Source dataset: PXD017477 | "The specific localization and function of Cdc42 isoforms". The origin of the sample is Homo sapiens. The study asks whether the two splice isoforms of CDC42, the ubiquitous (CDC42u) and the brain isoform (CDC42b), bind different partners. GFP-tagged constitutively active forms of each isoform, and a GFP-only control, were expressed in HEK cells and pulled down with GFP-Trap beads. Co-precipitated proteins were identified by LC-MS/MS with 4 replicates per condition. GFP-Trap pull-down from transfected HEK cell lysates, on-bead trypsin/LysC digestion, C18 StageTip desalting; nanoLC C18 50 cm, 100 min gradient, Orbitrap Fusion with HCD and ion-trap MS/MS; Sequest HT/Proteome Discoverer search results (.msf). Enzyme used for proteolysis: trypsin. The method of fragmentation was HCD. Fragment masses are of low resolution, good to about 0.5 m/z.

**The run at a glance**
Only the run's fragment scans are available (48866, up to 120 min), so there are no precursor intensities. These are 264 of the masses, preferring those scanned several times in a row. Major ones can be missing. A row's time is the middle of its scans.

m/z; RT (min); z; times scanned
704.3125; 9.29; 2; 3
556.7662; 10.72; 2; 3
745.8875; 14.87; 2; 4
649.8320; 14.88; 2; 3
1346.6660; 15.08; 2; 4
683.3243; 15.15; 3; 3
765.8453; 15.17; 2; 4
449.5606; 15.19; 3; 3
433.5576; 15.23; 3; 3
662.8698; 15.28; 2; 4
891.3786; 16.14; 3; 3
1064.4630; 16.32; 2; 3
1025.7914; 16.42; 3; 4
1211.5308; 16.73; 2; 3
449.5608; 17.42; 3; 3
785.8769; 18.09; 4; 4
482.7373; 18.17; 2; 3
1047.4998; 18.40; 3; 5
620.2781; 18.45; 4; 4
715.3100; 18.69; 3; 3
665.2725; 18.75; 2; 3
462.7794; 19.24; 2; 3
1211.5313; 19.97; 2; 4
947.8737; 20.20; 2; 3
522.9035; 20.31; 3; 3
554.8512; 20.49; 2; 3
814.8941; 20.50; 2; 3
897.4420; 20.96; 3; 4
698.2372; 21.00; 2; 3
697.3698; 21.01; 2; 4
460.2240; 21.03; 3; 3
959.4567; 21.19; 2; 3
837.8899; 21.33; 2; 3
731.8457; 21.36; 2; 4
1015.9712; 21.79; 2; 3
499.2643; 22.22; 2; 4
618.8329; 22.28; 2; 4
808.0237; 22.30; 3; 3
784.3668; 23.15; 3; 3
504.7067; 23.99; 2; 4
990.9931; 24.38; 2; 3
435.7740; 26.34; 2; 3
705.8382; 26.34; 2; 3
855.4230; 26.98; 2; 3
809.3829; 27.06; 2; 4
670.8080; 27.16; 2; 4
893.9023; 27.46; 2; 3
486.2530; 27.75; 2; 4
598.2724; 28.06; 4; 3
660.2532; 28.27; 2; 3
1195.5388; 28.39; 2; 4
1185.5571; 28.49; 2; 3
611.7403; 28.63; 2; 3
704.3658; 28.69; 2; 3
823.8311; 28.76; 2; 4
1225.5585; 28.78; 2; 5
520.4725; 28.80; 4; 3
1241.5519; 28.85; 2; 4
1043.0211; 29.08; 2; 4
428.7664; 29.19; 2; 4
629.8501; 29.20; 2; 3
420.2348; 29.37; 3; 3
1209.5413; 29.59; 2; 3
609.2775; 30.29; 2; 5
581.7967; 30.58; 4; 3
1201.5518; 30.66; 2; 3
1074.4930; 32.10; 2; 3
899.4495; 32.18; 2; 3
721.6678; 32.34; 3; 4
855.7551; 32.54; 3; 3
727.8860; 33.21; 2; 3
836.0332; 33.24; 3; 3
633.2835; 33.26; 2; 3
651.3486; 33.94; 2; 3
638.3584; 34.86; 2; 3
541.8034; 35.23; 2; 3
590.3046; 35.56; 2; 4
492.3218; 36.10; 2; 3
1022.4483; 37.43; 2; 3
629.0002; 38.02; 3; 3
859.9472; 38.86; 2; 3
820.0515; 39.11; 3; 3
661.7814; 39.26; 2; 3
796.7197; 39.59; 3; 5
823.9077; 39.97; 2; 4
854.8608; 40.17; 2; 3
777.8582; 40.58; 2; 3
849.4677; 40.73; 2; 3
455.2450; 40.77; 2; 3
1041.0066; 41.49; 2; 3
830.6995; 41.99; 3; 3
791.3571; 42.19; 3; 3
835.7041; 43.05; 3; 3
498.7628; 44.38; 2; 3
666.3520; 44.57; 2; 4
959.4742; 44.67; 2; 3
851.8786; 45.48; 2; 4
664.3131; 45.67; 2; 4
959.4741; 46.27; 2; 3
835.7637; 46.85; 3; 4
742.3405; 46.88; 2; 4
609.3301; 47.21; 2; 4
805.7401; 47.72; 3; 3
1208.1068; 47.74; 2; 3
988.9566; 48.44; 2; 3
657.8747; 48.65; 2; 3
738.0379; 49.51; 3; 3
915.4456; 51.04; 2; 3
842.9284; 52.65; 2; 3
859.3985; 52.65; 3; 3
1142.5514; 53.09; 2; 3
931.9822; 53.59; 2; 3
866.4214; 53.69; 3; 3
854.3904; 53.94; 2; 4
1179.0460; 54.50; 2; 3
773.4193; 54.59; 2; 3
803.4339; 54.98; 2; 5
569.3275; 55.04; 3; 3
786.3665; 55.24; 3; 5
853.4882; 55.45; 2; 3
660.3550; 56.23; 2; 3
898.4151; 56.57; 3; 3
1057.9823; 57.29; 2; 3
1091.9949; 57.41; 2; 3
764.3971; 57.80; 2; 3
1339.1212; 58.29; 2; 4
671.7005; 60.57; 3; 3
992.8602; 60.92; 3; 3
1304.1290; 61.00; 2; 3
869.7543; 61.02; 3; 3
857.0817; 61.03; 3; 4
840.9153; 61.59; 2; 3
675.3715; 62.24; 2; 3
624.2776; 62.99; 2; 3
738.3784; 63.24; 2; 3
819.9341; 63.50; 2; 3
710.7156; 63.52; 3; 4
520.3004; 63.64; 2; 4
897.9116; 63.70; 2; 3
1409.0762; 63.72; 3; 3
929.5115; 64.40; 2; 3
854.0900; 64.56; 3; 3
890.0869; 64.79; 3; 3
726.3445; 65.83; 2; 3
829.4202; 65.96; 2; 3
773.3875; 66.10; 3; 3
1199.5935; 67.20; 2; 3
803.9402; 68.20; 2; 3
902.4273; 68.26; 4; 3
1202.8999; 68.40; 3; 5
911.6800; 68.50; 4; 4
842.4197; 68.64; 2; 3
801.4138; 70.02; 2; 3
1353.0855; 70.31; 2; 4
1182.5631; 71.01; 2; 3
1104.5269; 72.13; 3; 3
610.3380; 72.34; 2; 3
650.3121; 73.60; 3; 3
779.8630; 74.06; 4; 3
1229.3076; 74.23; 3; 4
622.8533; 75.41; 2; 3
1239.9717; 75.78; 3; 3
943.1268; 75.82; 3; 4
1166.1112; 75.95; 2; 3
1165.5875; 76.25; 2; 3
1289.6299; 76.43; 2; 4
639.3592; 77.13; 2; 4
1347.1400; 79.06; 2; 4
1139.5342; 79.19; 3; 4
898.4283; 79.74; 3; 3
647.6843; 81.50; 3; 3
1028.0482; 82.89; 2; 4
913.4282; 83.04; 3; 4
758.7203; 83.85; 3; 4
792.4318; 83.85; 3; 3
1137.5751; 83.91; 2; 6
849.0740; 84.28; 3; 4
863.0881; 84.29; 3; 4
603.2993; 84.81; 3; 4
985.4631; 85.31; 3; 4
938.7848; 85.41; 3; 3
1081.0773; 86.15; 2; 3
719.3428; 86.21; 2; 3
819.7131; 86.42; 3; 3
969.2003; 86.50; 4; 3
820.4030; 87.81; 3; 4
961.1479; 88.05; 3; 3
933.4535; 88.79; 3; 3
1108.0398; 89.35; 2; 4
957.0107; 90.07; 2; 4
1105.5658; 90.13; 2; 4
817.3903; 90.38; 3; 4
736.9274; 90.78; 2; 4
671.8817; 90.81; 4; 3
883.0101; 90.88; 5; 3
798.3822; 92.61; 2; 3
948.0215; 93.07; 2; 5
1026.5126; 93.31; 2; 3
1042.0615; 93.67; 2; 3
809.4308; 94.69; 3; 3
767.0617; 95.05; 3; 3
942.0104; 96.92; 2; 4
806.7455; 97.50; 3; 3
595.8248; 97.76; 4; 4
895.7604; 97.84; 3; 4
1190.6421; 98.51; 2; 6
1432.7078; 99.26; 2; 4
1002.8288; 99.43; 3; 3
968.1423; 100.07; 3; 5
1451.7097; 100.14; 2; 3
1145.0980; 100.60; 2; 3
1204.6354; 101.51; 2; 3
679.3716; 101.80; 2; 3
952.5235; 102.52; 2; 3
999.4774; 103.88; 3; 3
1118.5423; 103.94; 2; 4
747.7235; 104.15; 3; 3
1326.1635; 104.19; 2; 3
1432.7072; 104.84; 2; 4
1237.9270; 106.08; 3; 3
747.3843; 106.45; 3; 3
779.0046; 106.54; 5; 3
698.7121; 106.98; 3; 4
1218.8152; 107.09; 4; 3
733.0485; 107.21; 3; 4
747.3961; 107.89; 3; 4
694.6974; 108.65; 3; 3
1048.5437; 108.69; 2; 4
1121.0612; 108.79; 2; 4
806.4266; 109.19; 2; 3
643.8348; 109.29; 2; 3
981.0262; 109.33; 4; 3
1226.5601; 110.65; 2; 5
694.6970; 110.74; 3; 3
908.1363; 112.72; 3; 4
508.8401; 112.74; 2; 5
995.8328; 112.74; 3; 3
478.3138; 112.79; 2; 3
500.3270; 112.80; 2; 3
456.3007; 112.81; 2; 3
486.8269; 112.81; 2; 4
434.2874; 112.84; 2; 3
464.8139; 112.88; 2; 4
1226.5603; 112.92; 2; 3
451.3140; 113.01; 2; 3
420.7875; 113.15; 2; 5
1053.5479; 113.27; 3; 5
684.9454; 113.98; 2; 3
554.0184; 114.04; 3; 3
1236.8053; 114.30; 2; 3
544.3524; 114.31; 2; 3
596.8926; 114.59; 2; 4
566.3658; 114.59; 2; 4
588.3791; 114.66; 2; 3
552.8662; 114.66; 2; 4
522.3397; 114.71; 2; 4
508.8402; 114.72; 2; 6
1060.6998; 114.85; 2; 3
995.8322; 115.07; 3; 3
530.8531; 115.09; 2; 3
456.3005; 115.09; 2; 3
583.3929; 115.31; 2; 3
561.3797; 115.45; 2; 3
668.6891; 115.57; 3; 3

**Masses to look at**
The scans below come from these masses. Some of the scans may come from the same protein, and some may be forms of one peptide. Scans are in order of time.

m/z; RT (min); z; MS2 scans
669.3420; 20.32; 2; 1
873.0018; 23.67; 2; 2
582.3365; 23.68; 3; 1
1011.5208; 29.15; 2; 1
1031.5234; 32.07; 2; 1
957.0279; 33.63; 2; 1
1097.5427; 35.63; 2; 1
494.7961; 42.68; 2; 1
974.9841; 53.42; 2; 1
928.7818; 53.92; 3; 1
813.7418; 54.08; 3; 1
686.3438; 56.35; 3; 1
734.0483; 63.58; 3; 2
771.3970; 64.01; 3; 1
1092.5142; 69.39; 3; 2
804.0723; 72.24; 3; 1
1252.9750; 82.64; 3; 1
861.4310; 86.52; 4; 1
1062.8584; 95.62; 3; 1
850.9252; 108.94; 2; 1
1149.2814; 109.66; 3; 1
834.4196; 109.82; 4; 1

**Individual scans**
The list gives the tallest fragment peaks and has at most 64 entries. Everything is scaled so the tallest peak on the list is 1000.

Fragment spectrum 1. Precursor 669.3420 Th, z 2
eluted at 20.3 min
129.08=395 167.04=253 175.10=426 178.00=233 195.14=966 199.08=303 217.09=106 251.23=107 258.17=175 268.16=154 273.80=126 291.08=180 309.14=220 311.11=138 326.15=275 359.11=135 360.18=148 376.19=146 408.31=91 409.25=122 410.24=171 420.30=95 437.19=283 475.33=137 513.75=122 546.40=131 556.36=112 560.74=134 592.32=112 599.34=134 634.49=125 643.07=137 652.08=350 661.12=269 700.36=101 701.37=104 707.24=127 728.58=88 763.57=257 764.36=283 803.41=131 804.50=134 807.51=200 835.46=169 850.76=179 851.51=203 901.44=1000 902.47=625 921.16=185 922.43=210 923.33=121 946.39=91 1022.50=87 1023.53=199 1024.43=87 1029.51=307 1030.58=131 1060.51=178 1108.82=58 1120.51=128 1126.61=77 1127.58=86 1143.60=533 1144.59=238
Fragment annotation: a2 at 167.04, y1 at 175.10, b2 at 195.14, b3-H2O at 291.08, b3 at 309.14, y4 at 376.19, a4 at 409.25, b4 at 437.19, y5 at 475.33, y7 at 701.37, y8 at 804.50, a8 at 835.46, y9 at 901.44, y9 M+1 at 902.47, y10 at 1029.51, y10 M+1 at 1030.58, y11-NH3 at 1126.61, y11 at 1143.60, y11 M+1 at 1144.59
Assignment: GHNQPCLLVGSGR, fairly confident, 90%

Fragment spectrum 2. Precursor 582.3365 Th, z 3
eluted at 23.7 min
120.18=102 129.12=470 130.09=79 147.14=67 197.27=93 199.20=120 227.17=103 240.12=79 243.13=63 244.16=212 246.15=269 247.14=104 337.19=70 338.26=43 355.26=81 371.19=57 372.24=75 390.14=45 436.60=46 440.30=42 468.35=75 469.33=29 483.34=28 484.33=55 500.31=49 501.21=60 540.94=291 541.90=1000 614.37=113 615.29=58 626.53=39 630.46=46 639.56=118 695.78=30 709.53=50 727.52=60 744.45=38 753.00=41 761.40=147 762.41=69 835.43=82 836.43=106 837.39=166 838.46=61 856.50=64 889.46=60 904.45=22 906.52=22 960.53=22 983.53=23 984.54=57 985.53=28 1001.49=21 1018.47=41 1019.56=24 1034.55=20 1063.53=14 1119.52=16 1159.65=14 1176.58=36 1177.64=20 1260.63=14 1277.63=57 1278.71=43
Fragment annotation: imm(F) at 120.18, y1-H2O at 129.12, y1 at 147.14, y2-NH3 at 227.17, y2 at 244.16, b3-H2O at 337.19, b3 or y3-NH3 at 355.26, y3 at 372.24, a4 at 440.30, b4 at 468.35, b4 M+1 at 469.33, y4-NH3 at 483.34, y4 at 500.31, y5 at 614.37, y5 M+1 at 615.29, b6 at 626.53, y11²⁺ at 639.56, y12²⁺ at 695.78, b7-H2O at 709.53, b7 at 727.52, y6 at 761.40, y6 M+1 at 762.41, b8 at 856.50, y7 at 889.46, b9 at 984.54, b9 M+1 at 985.53, y8-NH3 at 1001.49, y8 at 1018.47, y8 M+1 at 1019.56, y9 at 1119.52, y10 at 1176.58, y10 M+1 at 1177.64, y11 at 1277.63, y11 M+1 at 1278.71
Assignment: KLLITGTEQFNQKPK, confident, 99%

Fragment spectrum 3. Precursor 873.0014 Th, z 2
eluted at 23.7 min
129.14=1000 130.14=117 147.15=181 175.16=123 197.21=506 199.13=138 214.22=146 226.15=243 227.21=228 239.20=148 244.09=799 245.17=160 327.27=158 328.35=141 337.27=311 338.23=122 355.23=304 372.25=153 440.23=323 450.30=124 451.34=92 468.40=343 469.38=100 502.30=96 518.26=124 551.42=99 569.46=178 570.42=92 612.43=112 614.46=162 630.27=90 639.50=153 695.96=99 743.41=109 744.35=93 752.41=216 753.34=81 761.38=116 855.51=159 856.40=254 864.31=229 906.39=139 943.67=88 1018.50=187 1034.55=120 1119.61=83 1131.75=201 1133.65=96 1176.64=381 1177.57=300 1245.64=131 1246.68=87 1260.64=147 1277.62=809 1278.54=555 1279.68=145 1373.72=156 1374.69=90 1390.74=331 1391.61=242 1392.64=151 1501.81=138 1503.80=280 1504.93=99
The same neutral mass as scan 2, in a different charge state and at about the same time. The peaks in common include that scan's y5, y6, y8, y9, y10, y11, y11²⁺ and y12²⁺.
Fragment annotation: y1-H2O at 129.14, y1 at 147.15, a2 at 214.22, y2-H2O at 226.15, y2 at 244.09, a3 at 327.27, b3-H2O at 337.27, b3 at 355.23, y3 at 372.25, b4-H2O at 450.30, b4 at 468.40, b4 M+1 at 469.38, b5-H2O at 551.42, b5 at 569.46, y5 at 614.46, y11²⁺ at 639.50, y12²⁺ at 695.96, y6-H2O at 743.41, y13²⁺ at 752.41, y6 at 761.38, b8 at 856.40, parent-H2O²⁺ at 864.31, y8 at 1018.50, y9 at 1119.61, b10 at 1131.75, y10 at 1176.64, y10 M+1 at 1177.57, b11 at 1245.64, b11 M+1 at 1246.68, y11-NH3 at 1260.64, y11 at 1277.62, y11 M+1 at 1278.54, b12 at 1373.72, b12 M+1 at 1374.69, y12 at 1390.74, y12 M+1 at 1391.61, b13 at 1501.81, y13 at 1503.80, y13 M+1 at 1504.93
Assignment: KLLITGTEQFNQKPK, confident, 99%

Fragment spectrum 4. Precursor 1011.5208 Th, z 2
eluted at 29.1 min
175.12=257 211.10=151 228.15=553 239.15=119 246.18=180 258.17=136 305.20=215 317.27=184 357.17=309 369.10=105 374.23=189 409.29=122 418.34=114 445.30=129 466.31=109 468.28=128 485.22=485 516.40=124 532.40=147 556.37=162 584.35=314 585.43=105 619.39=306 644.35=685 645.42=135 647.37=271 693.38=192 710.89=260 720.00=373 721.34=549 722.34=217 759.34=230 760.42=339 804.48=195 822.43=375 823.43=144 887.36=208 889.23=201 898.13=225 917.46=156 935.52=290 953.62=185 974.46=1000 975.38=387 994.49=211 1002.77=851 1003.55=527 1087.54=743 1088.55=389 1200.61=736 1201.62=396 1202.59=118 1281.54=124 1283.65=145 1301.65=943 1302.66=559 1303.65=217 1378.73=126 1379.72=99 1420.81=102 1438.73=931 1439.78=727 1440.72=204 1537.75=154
Fragment annotation: y1 at 175.12, b2-NH3 at 211.10, b2 at 228.15, y2 at 246.18, y3 at 317.27, b3 at 357.17, y4 at 445.30, b4-NH3 at 468.28, b4 at 485.22, y5 at 516.40, a5 at 556.37, b5 at 584.35, b5 M+1 at 585.43, y6 at 644.35, y6 M+1 at 645.42, a6 at 693.38, y13-H2O²⁺ at 710.89, y13²⁺ at 720.00, b6 at 721.34, b6 M+1 at 722.34, y7 at 759.34, b7-H2O at 804.48, b7 at 822.43, b7 M+1 at 823.43, y8 at 887.36, y16²⁺ at 898.13, b8-H2O at 917.46, b8 at 935.52, y9 at 974.46, y9 M+1 at 975.38, parent-H2O²⁺ at 1002.77, y10 at 1087.54, y10 M+1 at 1088.55, y11 at 1200.61, y11 M+1 at 1201.62, y12-H2O at 1283.65, y12 at 1301.65, y12 M+1 at 1302.66, b12 at 1378.73, b12 M+1 at 1379.72, y13-H2O at 1420.81, y13 at 1438.73, y13 M+1 at 1439.78, y14 at 1537.75
Assignment: VQEQVHTLLSQDQAQAAR, confident, 99%

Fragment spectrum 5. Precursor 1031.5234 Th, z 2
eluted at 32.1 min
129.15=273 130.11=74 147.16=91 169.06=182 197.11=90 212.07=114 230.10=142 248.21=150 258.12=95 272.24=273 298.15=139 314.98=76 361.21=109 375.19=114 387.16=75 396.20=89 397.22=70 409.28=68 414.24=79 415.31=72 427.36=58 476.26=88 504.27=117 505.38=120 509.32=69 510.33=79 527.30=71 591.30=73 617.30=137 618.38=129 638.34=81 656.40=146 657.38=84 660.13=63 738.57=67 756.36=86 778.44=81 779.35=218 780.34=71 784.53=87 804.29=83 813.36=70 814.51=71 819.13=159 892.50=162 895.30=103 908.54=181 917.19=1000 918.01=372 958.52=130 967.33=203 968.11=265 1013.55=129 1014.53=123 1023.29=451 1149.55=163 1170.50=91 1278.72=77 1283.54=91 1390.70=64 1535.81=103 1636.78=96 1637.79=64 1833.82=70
Fragment annotation: y1-H2O at 129.15, y1 at 147.16, b2-H2O at 212.07, b2 at 230.10, y2 at 248.21, y3 at 361.21, b4-NH3 at 409.28, y4 at 476.26, b5-H2O at 509.32, b5-NH3 at 510.33, b5 at 527.30, y5 at 591.30, b6-H2O at 638.34, b6 at 656.40, a7 at 756.36, y7 at 779.35, y7 M+1 at 780.34, b7 at 784.53, y14²⁺ at 819.13, y8 at 892.50, y16²⁺ at 917.19, b17²⁺ or y17-H2O²⁺ at 958.52, y10 at 1149.55, b10 at 1170.50, y11 at 1278.72, y13 at 1535.81, y14 at 1636.78, y14 M+1 at 1637.79
Assignment: KTPVTEQEEKLGMDDLTK, confident, 99%

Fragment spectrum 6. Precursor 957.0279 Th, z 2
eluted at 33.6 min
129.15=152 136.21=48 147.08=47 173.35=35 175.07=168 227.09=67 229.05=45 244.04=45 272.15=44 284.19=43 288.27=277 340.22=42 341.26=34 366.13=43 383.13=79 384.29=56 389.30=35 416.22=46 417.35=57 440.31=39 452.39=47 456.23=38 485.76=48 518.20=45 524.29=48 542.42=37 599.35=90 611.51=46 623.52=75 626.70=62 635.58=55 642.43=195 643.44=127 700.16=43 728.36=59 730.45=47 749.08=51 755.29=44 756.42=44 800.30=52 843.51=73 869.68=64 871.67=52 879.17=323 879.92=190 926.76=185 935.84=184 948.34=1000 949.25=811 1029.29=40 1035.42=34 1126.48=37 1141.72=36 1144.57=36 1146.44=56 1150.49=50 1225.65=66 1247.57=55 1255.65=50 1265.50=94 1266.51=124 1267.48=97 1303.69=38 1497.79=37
Fragment annotation: y1 at 175.07, b2 at 227.09, y2 at 288.27, b3-NH3 at 366.13, b3 at 383.13, y3 at 417.35, b4-H2O at 452.39, b5 at 599.35, b6 at 728.36, y6 at 756.42, parent-H2O²⁺ at 948.34
Assignment: LLRSEESVSRLPEEIR, confident, 99%

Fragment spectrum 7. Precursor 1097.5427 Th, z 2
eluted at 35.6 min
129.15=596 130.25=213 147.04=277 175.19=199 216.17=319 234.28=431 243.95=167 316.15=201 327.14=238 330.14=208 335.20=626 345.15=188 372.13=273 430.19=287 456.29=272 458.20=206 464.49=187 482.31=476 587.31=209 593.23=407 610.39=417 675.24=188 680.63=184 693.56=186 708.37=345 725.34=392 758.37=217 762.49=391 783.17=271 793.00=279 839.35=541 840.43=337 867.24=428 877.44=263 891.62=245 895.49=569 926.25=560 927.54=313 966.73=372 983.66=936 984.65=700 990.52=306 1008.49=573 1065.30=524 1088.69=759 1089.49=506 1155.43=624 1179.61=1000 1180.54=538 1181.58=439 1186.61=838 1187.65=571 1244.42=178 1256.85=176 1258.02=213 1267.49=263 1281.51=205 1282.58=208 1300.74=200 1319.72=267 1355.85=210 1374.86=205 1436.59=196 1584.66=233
Fragment annotation: y1-H2O at 129.15, y1 at 147.04, b2 at 216.17, y2 at 234.28, b3-H2O at 327.14, y3 at 335.20, b3 at 345.15, b4 at 458.20, y4 at 482.31, b5 at 587.31, y5 at 610.39, y6-NH3 at 708.37, y6 at 725.34, b7 at 758.37, b14²⁺ at 793.00, y7 at 839.35, y7 M+1 at 840.43, b8-H2O at 877.44, b8 at 895.49, b9 at 1008.49, parent-H2O²⁺ at 1088.69, y10 at 1186.61, y10 M+1 at 1187.65, y11-NH3 at 1282.58, b12 at 1355.85, y12 at 1436.59, b14 at 1584.66
Assignment: SKEIENGHIFTVNDQFTSK, confident, 99%

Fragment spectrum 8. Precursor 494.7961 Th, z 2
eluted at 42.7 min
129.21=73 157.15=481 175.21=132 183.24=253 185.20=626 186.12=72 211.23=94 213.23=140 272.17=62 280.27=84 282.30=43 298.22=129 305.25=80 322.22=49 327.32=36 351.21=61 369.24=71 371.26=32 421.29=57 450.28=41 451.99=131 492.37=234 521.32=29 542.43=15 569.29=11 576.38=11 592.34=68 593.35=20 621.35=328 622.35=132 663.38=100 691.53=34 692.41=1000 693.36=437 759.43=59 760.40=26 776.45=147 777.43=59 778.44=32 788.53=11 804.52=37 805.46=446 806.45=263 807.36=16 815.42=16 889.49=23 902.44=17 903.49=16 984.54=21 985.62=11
Fragment annotation: y1-H2O at 129.21, a2 at 185.20, b2 at 213.23, a3 at 298.22, y3 at 351.21, a4 at 369.24, y4 at 450.28, y6 at 592.34, y6 M+1 at 593.35, y7 at 663.38, y8-NH3 at 759.43, y8-NH3 M+1 at 760.40, y8 at 776.45, y8 M+1 at 777.43, y9 at 889.49
Assignment: VLLAAAVCTK, fairly confident, 90%

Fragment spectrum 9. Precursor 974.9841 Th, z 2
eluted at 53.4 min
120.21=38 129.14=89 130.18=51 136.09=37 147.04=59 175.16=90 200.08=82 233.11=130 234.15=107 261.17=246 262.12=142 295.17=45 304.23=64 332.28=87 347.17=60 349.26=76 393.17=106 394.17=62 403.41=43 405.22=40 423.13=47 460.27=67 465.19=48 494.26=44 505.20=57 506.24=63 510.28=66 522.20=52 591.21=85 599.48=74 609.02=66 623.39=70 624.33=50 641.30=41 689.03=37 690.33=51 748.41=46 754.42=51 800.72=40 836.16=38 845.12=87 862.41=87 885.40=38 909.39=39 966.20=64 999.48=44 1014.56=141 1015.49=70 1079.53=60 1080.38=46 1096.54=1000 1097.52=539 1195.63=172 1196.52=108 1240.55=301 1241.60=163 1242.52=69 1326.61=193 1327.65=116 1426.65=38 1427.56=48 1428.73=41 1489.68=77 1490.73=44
Fragment annotation: imm(F) at 120.21, imm(Y) at 136.09, y1 at 175.16, a2 at 233.11, b2 at 261.17, b3 at 332.28, y3 at 405.22, b4 at 460.27, y4 at 506.24, b5 at 623.39, y6 at 748.41, b6 at 754.42, y14²⁺ at 845.12, y7 at 862.41, y8 at 999.48, y9-NH3 at 1079.53, y9-NH3 M+1 at 1080.38, y9 at 1096.54, y9 M+1 at 1097.52, y10 at 1195.63, y10 M+1 at 1196.52, y11 at 1326.61, y11 M+1 at 1327.65, b12-NH3 at 1426.65, y12 at 1489.68, y12 M+1 at 1490.73
Assignment: IFAQYMVPHNLETTER, confident, 99%

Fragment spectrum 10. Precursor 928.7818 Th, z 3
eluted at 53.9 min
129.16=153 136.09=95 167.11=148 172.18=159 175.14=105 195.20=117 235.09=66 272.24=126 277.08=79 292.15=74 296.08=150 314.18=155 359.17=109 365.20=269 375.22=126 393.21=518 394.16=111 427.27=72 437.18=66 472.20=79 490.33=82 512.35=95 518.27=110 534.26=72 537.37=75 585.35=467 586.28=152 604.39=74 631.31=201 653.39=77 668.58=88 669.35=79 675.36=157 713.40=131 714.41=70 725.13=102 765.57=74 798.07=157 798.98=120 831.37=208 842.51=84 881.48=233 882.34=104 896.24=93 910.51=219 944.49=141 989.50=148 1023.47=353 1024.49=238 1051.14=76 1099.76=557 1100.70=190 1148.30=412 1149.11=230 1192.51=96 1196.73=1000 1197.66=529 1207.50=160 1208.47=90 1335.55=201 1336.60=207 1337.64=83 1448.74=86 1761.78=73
Fragment annotation: y1 at 175.14, y2 at 272.24, y3 at 359.17, a4 at 365.20, b4-H2O at 375.22, b4 at 393.21, b4 M+1 at 394.16, b5-H2O at 472.20, b5 at 490.33, b10²⁺ at 512.35, y5 at 585.35, y5 M+1 at 586.28, y6 at 713.40, y6 M+1 at 714.41, y13²⁺ or b14²⁺ at 725.13, y21³⁺ at 765.57, y22³⁺ at 798.07, y7 at 842.51, y16²⁺ at 881.48, b9 at 910.51, y8 at 989.50, b10 at 1023.47, b10 M+1 at 1024.49, y19²⁺ at 1051.14, y20²⁺ at 1099.76, y21²⁺ at 1148.30, y22²⁺ at 1196.73, y10 at 1207.50, y10 M+1 at 1208.47, y12 at 1335.55, b13 at 1336.60, b13 M+1 at 1337.64, y13 at 1448.74, y16 at 1761.78
Assignment: TPGHPPPPEIPSELGACDFEKPESPR, fairly confident, 90%

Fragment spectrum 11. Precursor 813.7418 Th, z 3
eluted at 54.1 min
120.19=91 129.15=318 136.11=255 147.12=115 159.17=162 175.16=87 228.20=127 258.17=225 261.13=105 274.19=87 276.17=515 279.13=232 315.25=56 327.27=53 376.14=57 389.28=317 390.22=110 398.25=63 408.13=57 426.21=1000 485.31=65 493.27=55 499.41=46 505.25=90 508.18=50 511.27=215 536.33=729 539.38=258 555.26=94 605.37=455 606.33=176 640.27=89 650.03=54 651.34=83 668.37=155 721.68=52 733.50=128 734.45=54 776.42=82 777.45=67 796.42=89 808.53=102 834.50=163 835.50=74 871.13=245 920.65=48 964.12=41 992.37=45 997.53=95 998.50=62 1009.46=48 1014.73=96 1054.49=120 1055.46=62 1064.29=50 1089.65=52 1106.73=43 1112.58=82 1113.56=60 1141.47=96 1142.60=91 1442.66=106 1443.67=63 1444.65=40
Fragment annotation: imm(Y) at 136.11, imm(W) at 159.17, y1 at 175.16, b2 at 228.20, y8²⁺ at 499.41, y4 at 508.18, y5 at 605.37, y5 M+1 at 606.33, y10²⁺ at 650.03, y6 at 733.50, y6 M+1 at 734.45, y19³⁺ at 776.42, y7 at 834.50, y7 M+1 at 835.50, y8 at 997.53, y8 M+1 at 998.50, b9 at 1054.49, b9 M+1 at 1055.46, y18²⁺ at 1106.73, y9 at 1112.58, y9 M+1 at 1113.56, b10 at 1141.47, b12 at 1442.66, b12 M+1 at 1443.67
Assignment: LNVIRNDNDSWDYTKPYLGR, confident, 99%

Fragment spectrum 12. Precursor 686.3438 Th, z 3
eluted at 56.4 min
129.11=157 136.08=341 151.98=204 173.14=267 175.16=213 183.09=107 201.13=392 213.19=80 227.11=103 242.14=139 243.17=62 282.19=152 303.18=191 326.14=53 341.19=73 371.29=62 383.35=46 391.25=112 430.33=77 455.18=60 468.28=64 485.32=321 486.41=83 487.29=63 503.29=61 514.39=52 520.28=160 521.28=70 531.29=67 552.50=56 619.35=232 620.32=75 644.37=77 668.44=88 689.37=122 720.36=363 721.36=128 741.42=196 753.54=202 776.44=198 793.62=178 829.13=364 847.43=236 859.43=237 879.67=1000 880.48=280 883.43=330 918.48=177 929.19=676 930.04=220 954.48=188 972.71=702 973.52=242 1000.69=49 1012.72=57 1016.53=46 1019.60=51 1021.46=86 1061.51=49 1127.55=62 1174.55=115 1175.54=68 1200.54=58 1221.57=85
Fragment annotation: imm(Y) at 136.08, a2 at 173.14, y1 at 175.16, b2-H2O at 183.09, b2 at 201.13, b3-H2O at 282.19, b4-H2O at 383.35, y3 at 391.25, y4-NH3 at 503.29, y4 at 520.28, y4 M+1 at 521.28, b10²⁺ at 552.50, y5 at 619.35, y5 M+1 at 620.32, y6 at 720.36, y6 M+1 at 721.36, y13²⁺ at 793.62, y14²⁺ at 829.13, y15²⁺ at 879.67, y7 at 883.43, y16²⁺ at 929.19, y8 at 954.48, y17²⁺ at 972.71, b11 at 1174.55, b11 M+1 at 1175.54
Assignment: LSVTATRENMAYTVECLR, fairly confident, 90%

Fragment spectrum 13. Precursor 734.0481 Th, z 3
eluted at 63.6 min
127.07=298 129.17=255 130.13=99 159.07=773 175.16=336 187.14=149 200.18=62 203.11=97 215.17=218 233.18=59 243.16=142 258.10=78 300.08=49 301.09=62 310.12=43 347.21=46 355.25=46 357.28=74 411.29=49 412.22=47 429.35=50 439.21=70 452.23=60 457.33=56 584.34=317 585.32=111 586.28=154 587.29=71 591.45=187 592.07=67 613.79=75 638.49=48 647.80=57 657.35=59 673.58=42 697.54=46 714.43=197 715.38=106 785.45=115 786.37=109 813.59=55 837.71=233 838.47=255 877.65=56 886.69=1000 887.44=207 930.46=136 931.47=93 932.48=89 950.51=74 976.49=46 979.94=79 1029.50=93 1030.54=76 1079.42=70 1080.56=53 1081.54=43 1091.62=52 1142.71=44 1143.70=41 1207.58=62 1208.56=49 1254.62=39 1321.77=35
Fragment annotation: imm(W) at 159.07, y1 at 175.16, a2 or b3²⁺ at 215.17, b2 at 243.16, b3-H2O at 411.29, b3 at 429.35, y14³⁺ at 591.45, y6 or y13²⁺ at 837.71, y14²⁺ at 886.69, y7 at 950.51, y8 at 1079.42, y8 M+1 at 1080.56, y9 at 1207.58, y9 M+1 at 1208.56
Assignment: ELWPPEKLQEIEEFKER, fairly confident, 90%

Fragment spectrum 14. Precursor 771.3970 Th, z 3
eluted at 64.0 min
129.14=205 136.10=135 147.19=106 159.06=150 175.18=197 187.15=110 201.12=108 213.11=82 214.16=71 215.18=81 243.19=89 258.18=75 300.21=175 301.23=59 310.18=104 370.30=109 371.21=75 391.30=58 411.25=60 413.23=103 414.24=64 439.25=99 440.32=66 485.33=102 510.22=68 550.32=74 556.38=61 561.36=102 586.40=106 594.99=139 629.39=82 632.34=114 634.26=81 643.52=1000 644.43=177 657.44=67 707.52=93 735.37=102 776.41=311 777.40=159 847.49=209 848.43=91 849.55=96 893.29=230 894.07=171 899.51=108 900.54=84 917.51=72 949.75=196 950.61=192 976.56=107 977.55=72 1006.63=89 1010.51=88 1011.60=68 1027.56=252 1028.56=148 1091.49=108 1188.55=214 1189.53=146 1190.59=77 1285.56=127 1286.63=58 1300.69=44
Fragment annotation: b2²⁺ at 129.14, imm(W) at 159.06, y1 at 175.18, b3 at 370.30, y3 at 391.30, b4 at 556.38, y5 at 561.36, y12²⁺ at 594.99, a5 at 629.39, y6 at 632.34, y13²⁺ at 643.52, b5 at 657.44, y14²⁺ at 707.52, y8 at 776.41, y8 M+1 at 777.40, y9 at 847.49, y9 M+1 at 848.43, b7 at 899.51, y10 at 976.56, y10 M+1 at 977.55, b8-NH3 at 1010.51, b8-NH3 M+1 at 1011.60, b8 at 1027.56, y11 at 1091.49, y12 at 1188.55, y12 M+1 at 1189.53, y13 at 1285.56, y13 M+1 at 1286.63
Assignment: KQIWTLEQPPDEAGSAAVCLR, fairly confident, 90%

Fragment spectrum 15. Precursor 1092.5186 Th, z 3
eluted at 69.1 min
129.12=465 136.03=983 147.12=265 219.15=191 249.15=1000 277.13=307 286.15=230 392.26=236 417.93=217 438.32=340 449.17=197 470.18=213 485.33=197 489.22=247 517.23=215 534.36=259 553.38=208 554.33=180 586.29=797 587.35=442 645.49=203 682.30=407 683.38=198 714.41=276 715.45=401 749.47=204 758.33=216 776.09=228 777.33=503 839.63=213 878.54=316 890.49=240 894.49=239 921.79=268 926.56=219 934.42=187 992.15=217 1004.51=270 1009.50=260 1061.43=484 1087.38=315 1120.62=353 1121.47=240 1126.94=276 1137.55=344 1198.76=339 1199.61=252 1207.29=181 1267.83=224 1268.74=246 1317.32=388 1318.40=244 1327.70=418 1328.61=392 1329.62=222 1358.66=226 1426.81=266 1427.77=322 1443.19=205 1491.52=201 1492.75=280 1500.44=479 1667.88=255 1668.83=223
Fragment annotation: y1-H2O at 129.12, imm(Y) at 136.03, y1 at 147.12, a2 at 249.15, b2 at 277.13, b3 at 392.26, y3 at 438.32, b4 at 449.17, y4 at 553.38, y5 at 682.30, y5 M+1 at 683.38, y12²⁺ at 749.47, y7 at 894.49, b18²⁺ at 1004.51, y8 at 1009.50, b19-H2O²⁺ or b19-NH3²⁺ at 1061.43, b10 at 1120.62, b10 M+1 at 1121.47, y9 at 1137.55, y20²⁺ at 1207.29, y10 at 1268.74, y26²⁺ at 1500.44
Assignment: YLDGLTAERTSQNSELNN(+0.98)MQDLVEDYKK, doubtful, 35%; or YLDGLTAERTSQN(+0.98)SELNNMQDLVEDYKK, doubtful, 20%; or YLDGLTAERTSQ(+0.98)NSELNNMQDLVEDYKK, doubtful, 15%; or YLDGLTAERTSQNSELN(+0.98)NMQDLVEDYKK, doubtful, 15%
The fragments leave the site open.

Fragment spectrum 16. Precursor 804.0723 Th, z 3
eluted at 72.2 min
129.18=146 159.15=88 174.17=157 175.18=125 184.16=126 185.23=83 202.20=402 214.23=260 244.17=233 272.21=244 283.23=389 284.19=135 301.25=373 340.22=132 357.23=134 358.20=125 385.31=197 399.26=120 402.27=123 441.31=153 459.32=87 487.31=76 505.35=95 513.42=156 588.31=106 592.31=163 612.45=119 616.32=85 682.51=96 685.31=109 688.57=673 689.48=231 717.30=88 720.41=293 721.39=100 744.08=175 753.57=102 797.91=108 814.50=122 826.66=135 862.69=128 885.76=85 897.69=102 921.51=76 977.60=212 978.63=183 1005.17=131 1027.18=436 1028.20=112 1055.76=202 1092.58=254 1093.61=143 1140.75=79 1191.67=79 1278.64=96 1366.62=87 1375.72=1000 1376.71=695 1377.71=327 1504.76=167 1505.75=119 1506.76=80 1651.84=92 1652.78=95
Fragment annotation: a2 at 174.17, b2-H2O at 184.16, b2 at 202.20, y2 at 272.21, b3-H2O at 283.23, b3 at 301.25, y3 at 385.31, b4 at 402.27, b5-H2O at 441.31, b5 at 459.32, y4 at 513.42, y5 at 612.45, y12²⁺ at 688.57, b15²⁺ at 717.30, y13-H2O²⁺ at 744.08, y7 at 814.50, y14²⁺ at 826.66, y16²⁺ at 897.69, y8 at 977.60, y20²⁺ at 1055.76, y9 at 1092.58, y9 M+1 at 1093.61, y10 at 1191.67, y11 at 1278.64, y12 at 1375.72, y12 M+1 at 1376.71, y13 at 1504.76, y13 M+1 at 1505.75, y14 at 1651.84, y14 M+1 at 1652.78
Assignment: NSVTGGTAAFEPSVDYCVVKIPR, fairly confident, 90%

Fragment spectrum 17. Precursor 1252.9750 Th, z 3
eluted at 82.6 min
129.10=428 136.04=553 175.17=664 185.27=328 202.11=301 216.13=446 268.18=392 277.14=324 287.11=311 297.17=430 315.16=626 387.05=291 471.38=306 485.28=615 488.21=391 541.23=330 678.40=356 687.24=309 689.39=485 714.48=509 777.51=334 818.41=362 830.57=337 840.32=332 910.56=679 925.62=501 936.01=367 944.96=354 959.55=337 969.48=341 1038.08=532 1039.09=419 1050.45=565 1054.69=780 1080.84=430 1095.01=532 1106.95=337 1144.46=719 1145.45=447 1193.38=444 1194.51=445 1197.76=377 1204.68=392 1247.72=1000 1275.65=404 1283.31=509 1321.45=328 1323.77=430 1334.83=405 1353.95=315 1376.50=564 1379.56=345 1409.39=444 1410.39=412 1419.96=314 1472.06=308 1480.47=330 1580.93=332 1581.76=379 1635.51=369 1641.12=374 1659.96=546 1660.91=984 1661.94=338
Fragment annotation: y1-H2O at 129.10, b2 at 202.11, a3 at 287.11, b3 at 315.16, y4 at 488.21, b5 at 541.23, y16²⁺ at 959.55, b20²⁺ at 1095.01, b21²⁺ at 1144.46, y10 at 1193.38, b29²⁺ at 1635.51
Assignment: NSLPELSRVEANSTLLN(+0.98)VHIVFEGEKEFDQNVK, doubtful, 15%; or NSLPELSRVEANSTLLNVHIVFEGEKEFDQNVK via the M+1 peak, doubtful, 10%; or NSLPELSRVEANSTLLNVHIVFEGEKEFDQ(+0.98)NVK, doubtful, 10%; or NSLPELSRVEANSTLLNVHIVFEGEKEFDQN(+0.98)VK, doubtful, 5%

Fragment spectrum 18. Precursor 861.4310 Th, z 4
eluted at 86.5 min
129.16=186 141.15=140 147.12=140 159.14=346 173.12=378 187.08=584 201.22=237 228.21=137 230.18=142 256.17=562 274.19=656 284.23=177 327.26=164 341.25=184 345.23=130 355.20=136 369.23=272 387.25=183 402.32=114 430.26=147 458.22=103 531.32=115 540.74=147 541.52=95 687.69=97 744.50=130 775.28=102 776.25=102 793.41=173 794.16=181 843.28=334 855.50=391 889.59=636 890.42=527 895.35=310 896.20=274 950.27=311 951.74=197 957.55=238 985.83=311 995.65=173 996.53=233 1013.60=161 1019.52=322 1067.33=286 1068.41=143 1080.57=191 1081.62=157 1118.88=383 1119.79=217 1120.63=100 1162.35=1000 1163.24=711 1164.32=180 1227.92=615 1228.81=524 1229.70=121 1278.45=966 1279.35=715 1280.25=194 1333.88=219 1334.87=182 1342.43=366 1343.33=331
Fragment annotation: y1-H2O at 129.16, y1 at 147.12, a2 at 159.14, b2 at 187.08, y2-NH3 at 201.22, b3-H2O at 256.17, b3 at 274.19, b4-H2O at 369.23, b4 at 387.25, y4 at 402.32, a5 at 430.26, b5 at 458.22, y5 at 531.32, y14²⁺ at 744.50, y15²⁺ at 794.16, y16²⁺ at 843.28, y9 at 855.50, y18²⁺ at 950.27, y27³⁺ at 957.55, y19²⁺ at 985.83, y29³⁺ at 1019.52, y21²⁺ at 1118.88, y22²⁺ at 1162.35, y23²⁺ at 1227.92, y24²⁺ at 1278.45
Assignment: GESLADSVQTMSCYADVVVLRHPQ[+0.9840]PGAVELAAK, doubtful, 25%; or GESLADSVQTMSCYADVVVLR[+0.9840]HPQPGAVELAAK, doubtful, 5%
The fragments leave the site open.

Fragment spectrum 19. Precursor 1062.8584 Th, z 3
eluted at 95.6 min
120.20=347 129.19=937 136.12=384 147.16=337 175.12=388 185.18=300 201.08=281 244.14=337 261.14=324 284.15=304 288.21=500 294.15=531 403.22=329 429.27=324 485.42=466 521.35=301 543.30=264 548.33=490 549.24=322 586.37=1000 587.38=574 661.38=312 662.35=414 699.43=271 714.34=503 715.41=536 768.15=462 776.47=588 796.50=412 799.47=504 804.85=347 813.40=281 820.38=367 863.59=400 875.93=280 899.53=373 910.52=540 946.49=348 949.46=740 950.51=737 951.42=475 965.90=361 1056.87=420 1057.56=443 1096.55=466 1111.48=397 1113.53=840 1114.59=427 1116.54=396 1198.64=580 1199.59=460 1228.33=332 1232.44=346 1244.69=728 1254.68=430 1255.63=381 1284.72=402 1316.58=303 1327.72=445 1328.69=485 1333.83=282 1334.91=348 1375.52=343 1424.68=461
Fragment annotation: imm(F) at 120.20, a1 at 129.19, y1 at 147.16, y2 at 294.15, y4 at 521.35, b7 at 899.53, b16²⁺ at 910.52, y8 at 949.46, parent-H2O³⁺ at 1056.87, y9 at 1096.55, b9 at 1113.53, b9 M+1 at 1114.59, b22²⁺ at 1232.44, b10 at 1244.69, y11 at 1254.68, y11 M+1 at 1255.63, b24²⁺ at 1333.83, y13 at 1424.68
Assignment: RLQQELMTLMMSGDKGISAFPESDNLFK, confident, 99%

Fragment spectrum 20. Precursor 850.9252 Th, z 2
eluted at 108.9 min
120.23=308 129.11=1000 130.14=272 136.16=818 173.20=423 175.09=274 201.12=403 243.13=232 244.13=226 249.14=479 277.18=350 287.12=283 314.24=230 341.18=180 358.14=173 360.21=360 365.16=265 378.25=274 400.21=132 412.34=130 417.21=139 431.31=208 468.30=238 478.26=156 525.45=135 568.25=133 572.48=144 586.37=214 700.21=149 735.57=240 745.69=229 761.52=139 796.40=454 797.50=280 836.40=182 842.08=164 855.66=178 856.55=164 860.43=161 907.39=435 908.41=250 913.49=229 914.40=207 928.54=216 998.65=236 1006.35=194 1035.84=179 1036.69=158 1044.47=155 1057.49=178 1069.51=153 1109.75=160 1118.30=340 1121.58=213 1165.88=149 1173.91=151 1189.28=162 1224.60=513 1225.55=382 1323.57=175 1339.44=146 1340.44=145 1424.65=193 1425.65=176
Fragment annotation: y1-H2O at 129.11, imm(Y) at 136.16, a2 at 249.14, b2 at 277.18, b3-H2O at 360.21, y3 at 365.16, b3 at 378.25, y4 at 478.26, y7 at 836.40, parent-H2O²⁺ at 842.08, y8 at 907.39, y8 M+1 at 908.41, y10 at 1121.58, y11 at 1224.60, y11 M+1 at 1225.55, y12 at 1323.57, y13 at 1424.65, y13 M+1 at 1425.65
Assignment: LYTVCDVAMNIIMSK, fairly confident, 90%

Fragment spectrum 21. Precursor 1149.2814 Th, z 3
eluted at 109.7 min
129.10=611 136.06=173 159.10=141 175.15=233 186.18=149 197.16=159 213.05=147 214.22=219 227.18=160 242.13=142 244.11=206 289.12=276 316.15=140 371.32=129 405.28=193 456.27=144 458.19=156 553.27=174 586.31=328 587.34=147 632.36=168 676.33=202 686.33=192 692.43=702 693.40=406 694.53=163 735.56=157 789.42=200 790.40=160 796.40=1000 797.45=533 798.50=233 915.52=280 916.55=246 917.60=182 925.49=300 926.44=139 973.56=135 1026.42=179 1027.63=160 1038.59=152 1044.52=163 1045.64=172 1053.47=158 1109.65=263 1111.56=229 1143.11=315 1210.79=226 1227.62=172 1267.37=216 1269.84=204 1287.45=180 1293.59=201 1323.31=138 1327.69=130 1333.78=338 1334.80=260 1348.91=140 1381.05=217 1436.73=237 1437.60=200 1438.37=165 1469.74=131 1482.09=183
Fragment annotation: y1-H2O at 129.10, imm(Y) at 136.06, b3²⁺ at 186.18, a2 at 214.22, b2 at 242.13, y2-NH3 at 244.11, b3 at 371.32, y4 at 405.28, b5-H2O at 553.27, b11²⁺ at 586.31, y6 at 632.36, b6 at 686.33, b14²⁺ at 735.56, y19²⁺ at 1053.47, parent-H2O³⁺ at 1143.11, b12 at 1227.62, y24²⁺ at 1267.37, b24²⁺ at 1269.84, y12 at 1333.78, y12 M+1 at 1334.80, y26²⁺ at 1381.05, y13 at 1436.73, y13 M+1 at 1437.60, b14 at 1469.74, y28²⁺ at 1482.09
Assignment: KLELSDNIISGGLEVLAEKCPNLTYLNLSGNK, fairly confident, 90%

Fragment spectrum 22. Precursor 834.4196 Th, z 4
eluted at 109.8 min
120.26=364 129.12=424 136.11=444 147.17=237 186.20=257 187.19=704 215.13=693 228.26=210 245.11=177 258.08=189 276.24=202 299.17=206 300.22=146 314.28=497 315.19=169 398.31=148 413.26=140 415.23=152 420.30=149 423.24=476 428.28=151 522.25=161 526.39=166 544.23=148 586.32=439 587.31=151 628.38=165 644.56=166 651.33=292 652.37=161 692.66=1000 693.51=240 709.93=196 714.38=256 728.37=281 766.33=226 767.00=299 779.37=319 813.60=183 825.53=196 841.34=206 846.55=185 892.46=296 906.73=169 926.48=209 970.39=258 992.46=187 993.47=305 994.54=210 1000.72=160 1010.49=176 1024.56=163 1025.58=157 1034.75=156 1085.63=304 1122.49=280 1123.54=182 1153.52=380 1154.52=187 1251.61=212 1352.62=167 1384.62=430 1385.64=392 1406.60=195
Fragment annotation: y2-H2O at 258.08, y2 at 276.24, y3 at 413.26, y4 at 526.39, y11²⁺ at 644.56, y6 at 728.37, y13²⁺ at 766.33, y7 at 841.34, y8 at 970.39, b9 or b19²⁺ at 1024.56, y9 at 1085.63, b10 at 1153.52, b10 M+1 at 1154.52, y12 at 1384.62, y12 M+1 at 1385.64, b13 at 1406.60
Assignment: TGMLEELHLEPGVVQGLFPCVDELSDIHTR, fairly confident, 90%

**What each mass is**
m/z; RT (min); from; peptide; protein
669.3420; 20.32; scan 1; GHNQPCLLVGSGR; CAD
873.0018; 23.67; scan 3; KLLITGTEQFNQKPK; GBF1
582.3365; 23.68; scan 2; KLLITGTEQFNQKPK; GBF1
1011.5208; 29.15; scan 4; VQEQVHTLLSQDQAQAAR; CKAP4
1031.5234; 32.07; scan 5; KTPVTEQEEKLGMDDLTK; PDS5B
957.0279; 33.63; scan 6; LLRSEESVSRLPEEIR; CKAP4
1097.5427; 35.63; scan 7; SKEIENGHIFTVNDQFTSK; CUL3
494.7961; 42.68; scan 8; VLLAAAVCTK; ARCN1
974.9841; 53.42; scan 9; IFAQYMVPHNLETTER; PDS5B
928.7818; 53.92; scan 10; TPGHPPPPEIPSELGACDFEKPESPR; GBF1
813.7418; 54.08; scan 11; LNVIRNDNDSWDYTKPYLGR; HNRNPLL
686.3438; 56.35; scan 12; LSVTATRENMAYTVECLR; UQCRC2
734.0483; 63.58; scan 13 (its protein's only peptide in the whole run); ELWPPEKLQEIEEFKER; PET100 (rests on one peptide)
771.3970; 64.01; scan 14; KQIWTLEQPPDEAGSAAVCLR; FSCN1
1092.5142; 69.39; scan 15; YLDGLTAERTSQNSELNN(+0.98)MQDLVEDYKK (site uncertain); KRT2 (or a close relative), a contaminant
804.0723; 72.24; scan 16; NSVTGGTAAFEPSVDYCVVKIPR; CAD
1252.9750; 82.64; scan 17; NSLPELSRVEANSTLLN(+0.98)VHIVFEGEKEFDQNVK (only a guess); CHORDC1, if the peptide is right
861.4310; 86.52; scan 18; GESLADSVQTMSCYADVVVLRHPQ[+0.9840]PGAVELAAK (only a guess); CAD, if the peptide is right
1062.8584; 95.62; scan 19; RLQQELMTLMMSGDKGISAFPESDNLFK; UBE2C
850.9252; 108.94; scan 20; LYTVCDVAMNIIMSK; PDS5B
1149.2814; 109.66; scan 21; KLELSDNIISGGLEVLAEKCPNLTYLNLSGNK; ANP32E
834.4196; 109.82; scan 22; TGMLEELHLEPGVVQGLFPCVDELSDIHTR; ARHGEF2

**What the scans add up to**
- Scans 1 and 16: 2 peptides of Multifunctional protein CAD (CAD, P27708). These scans cover residues 275-287 and 720-742 of its 2225 residues. Scan 18 may belong here too.
- Scans 2, 3 and 10: 2 peptides of Golgi-specific brefeldin A-resistance guanine nucleotide exchange factor 1 (GBF1, Q92538). These scans cover residues 702-716 and 1751-1776 of its 1860 residues.
- Scans 4 and 6: 2 peptides of Cytoskeleton-associated protein 4 (CKAP4, Q07065). These scans cover residues 356-371 and 506-523 of its 602 residues.
- Scans 5, 9 and 20: 3 peptides of Sister chromatid cohesion protein PDS5 homolog B (PDS5B, Q9NTI5). These scans cover residues 458-473, 1065-1079 and 1219-1236 of its 1447 residues.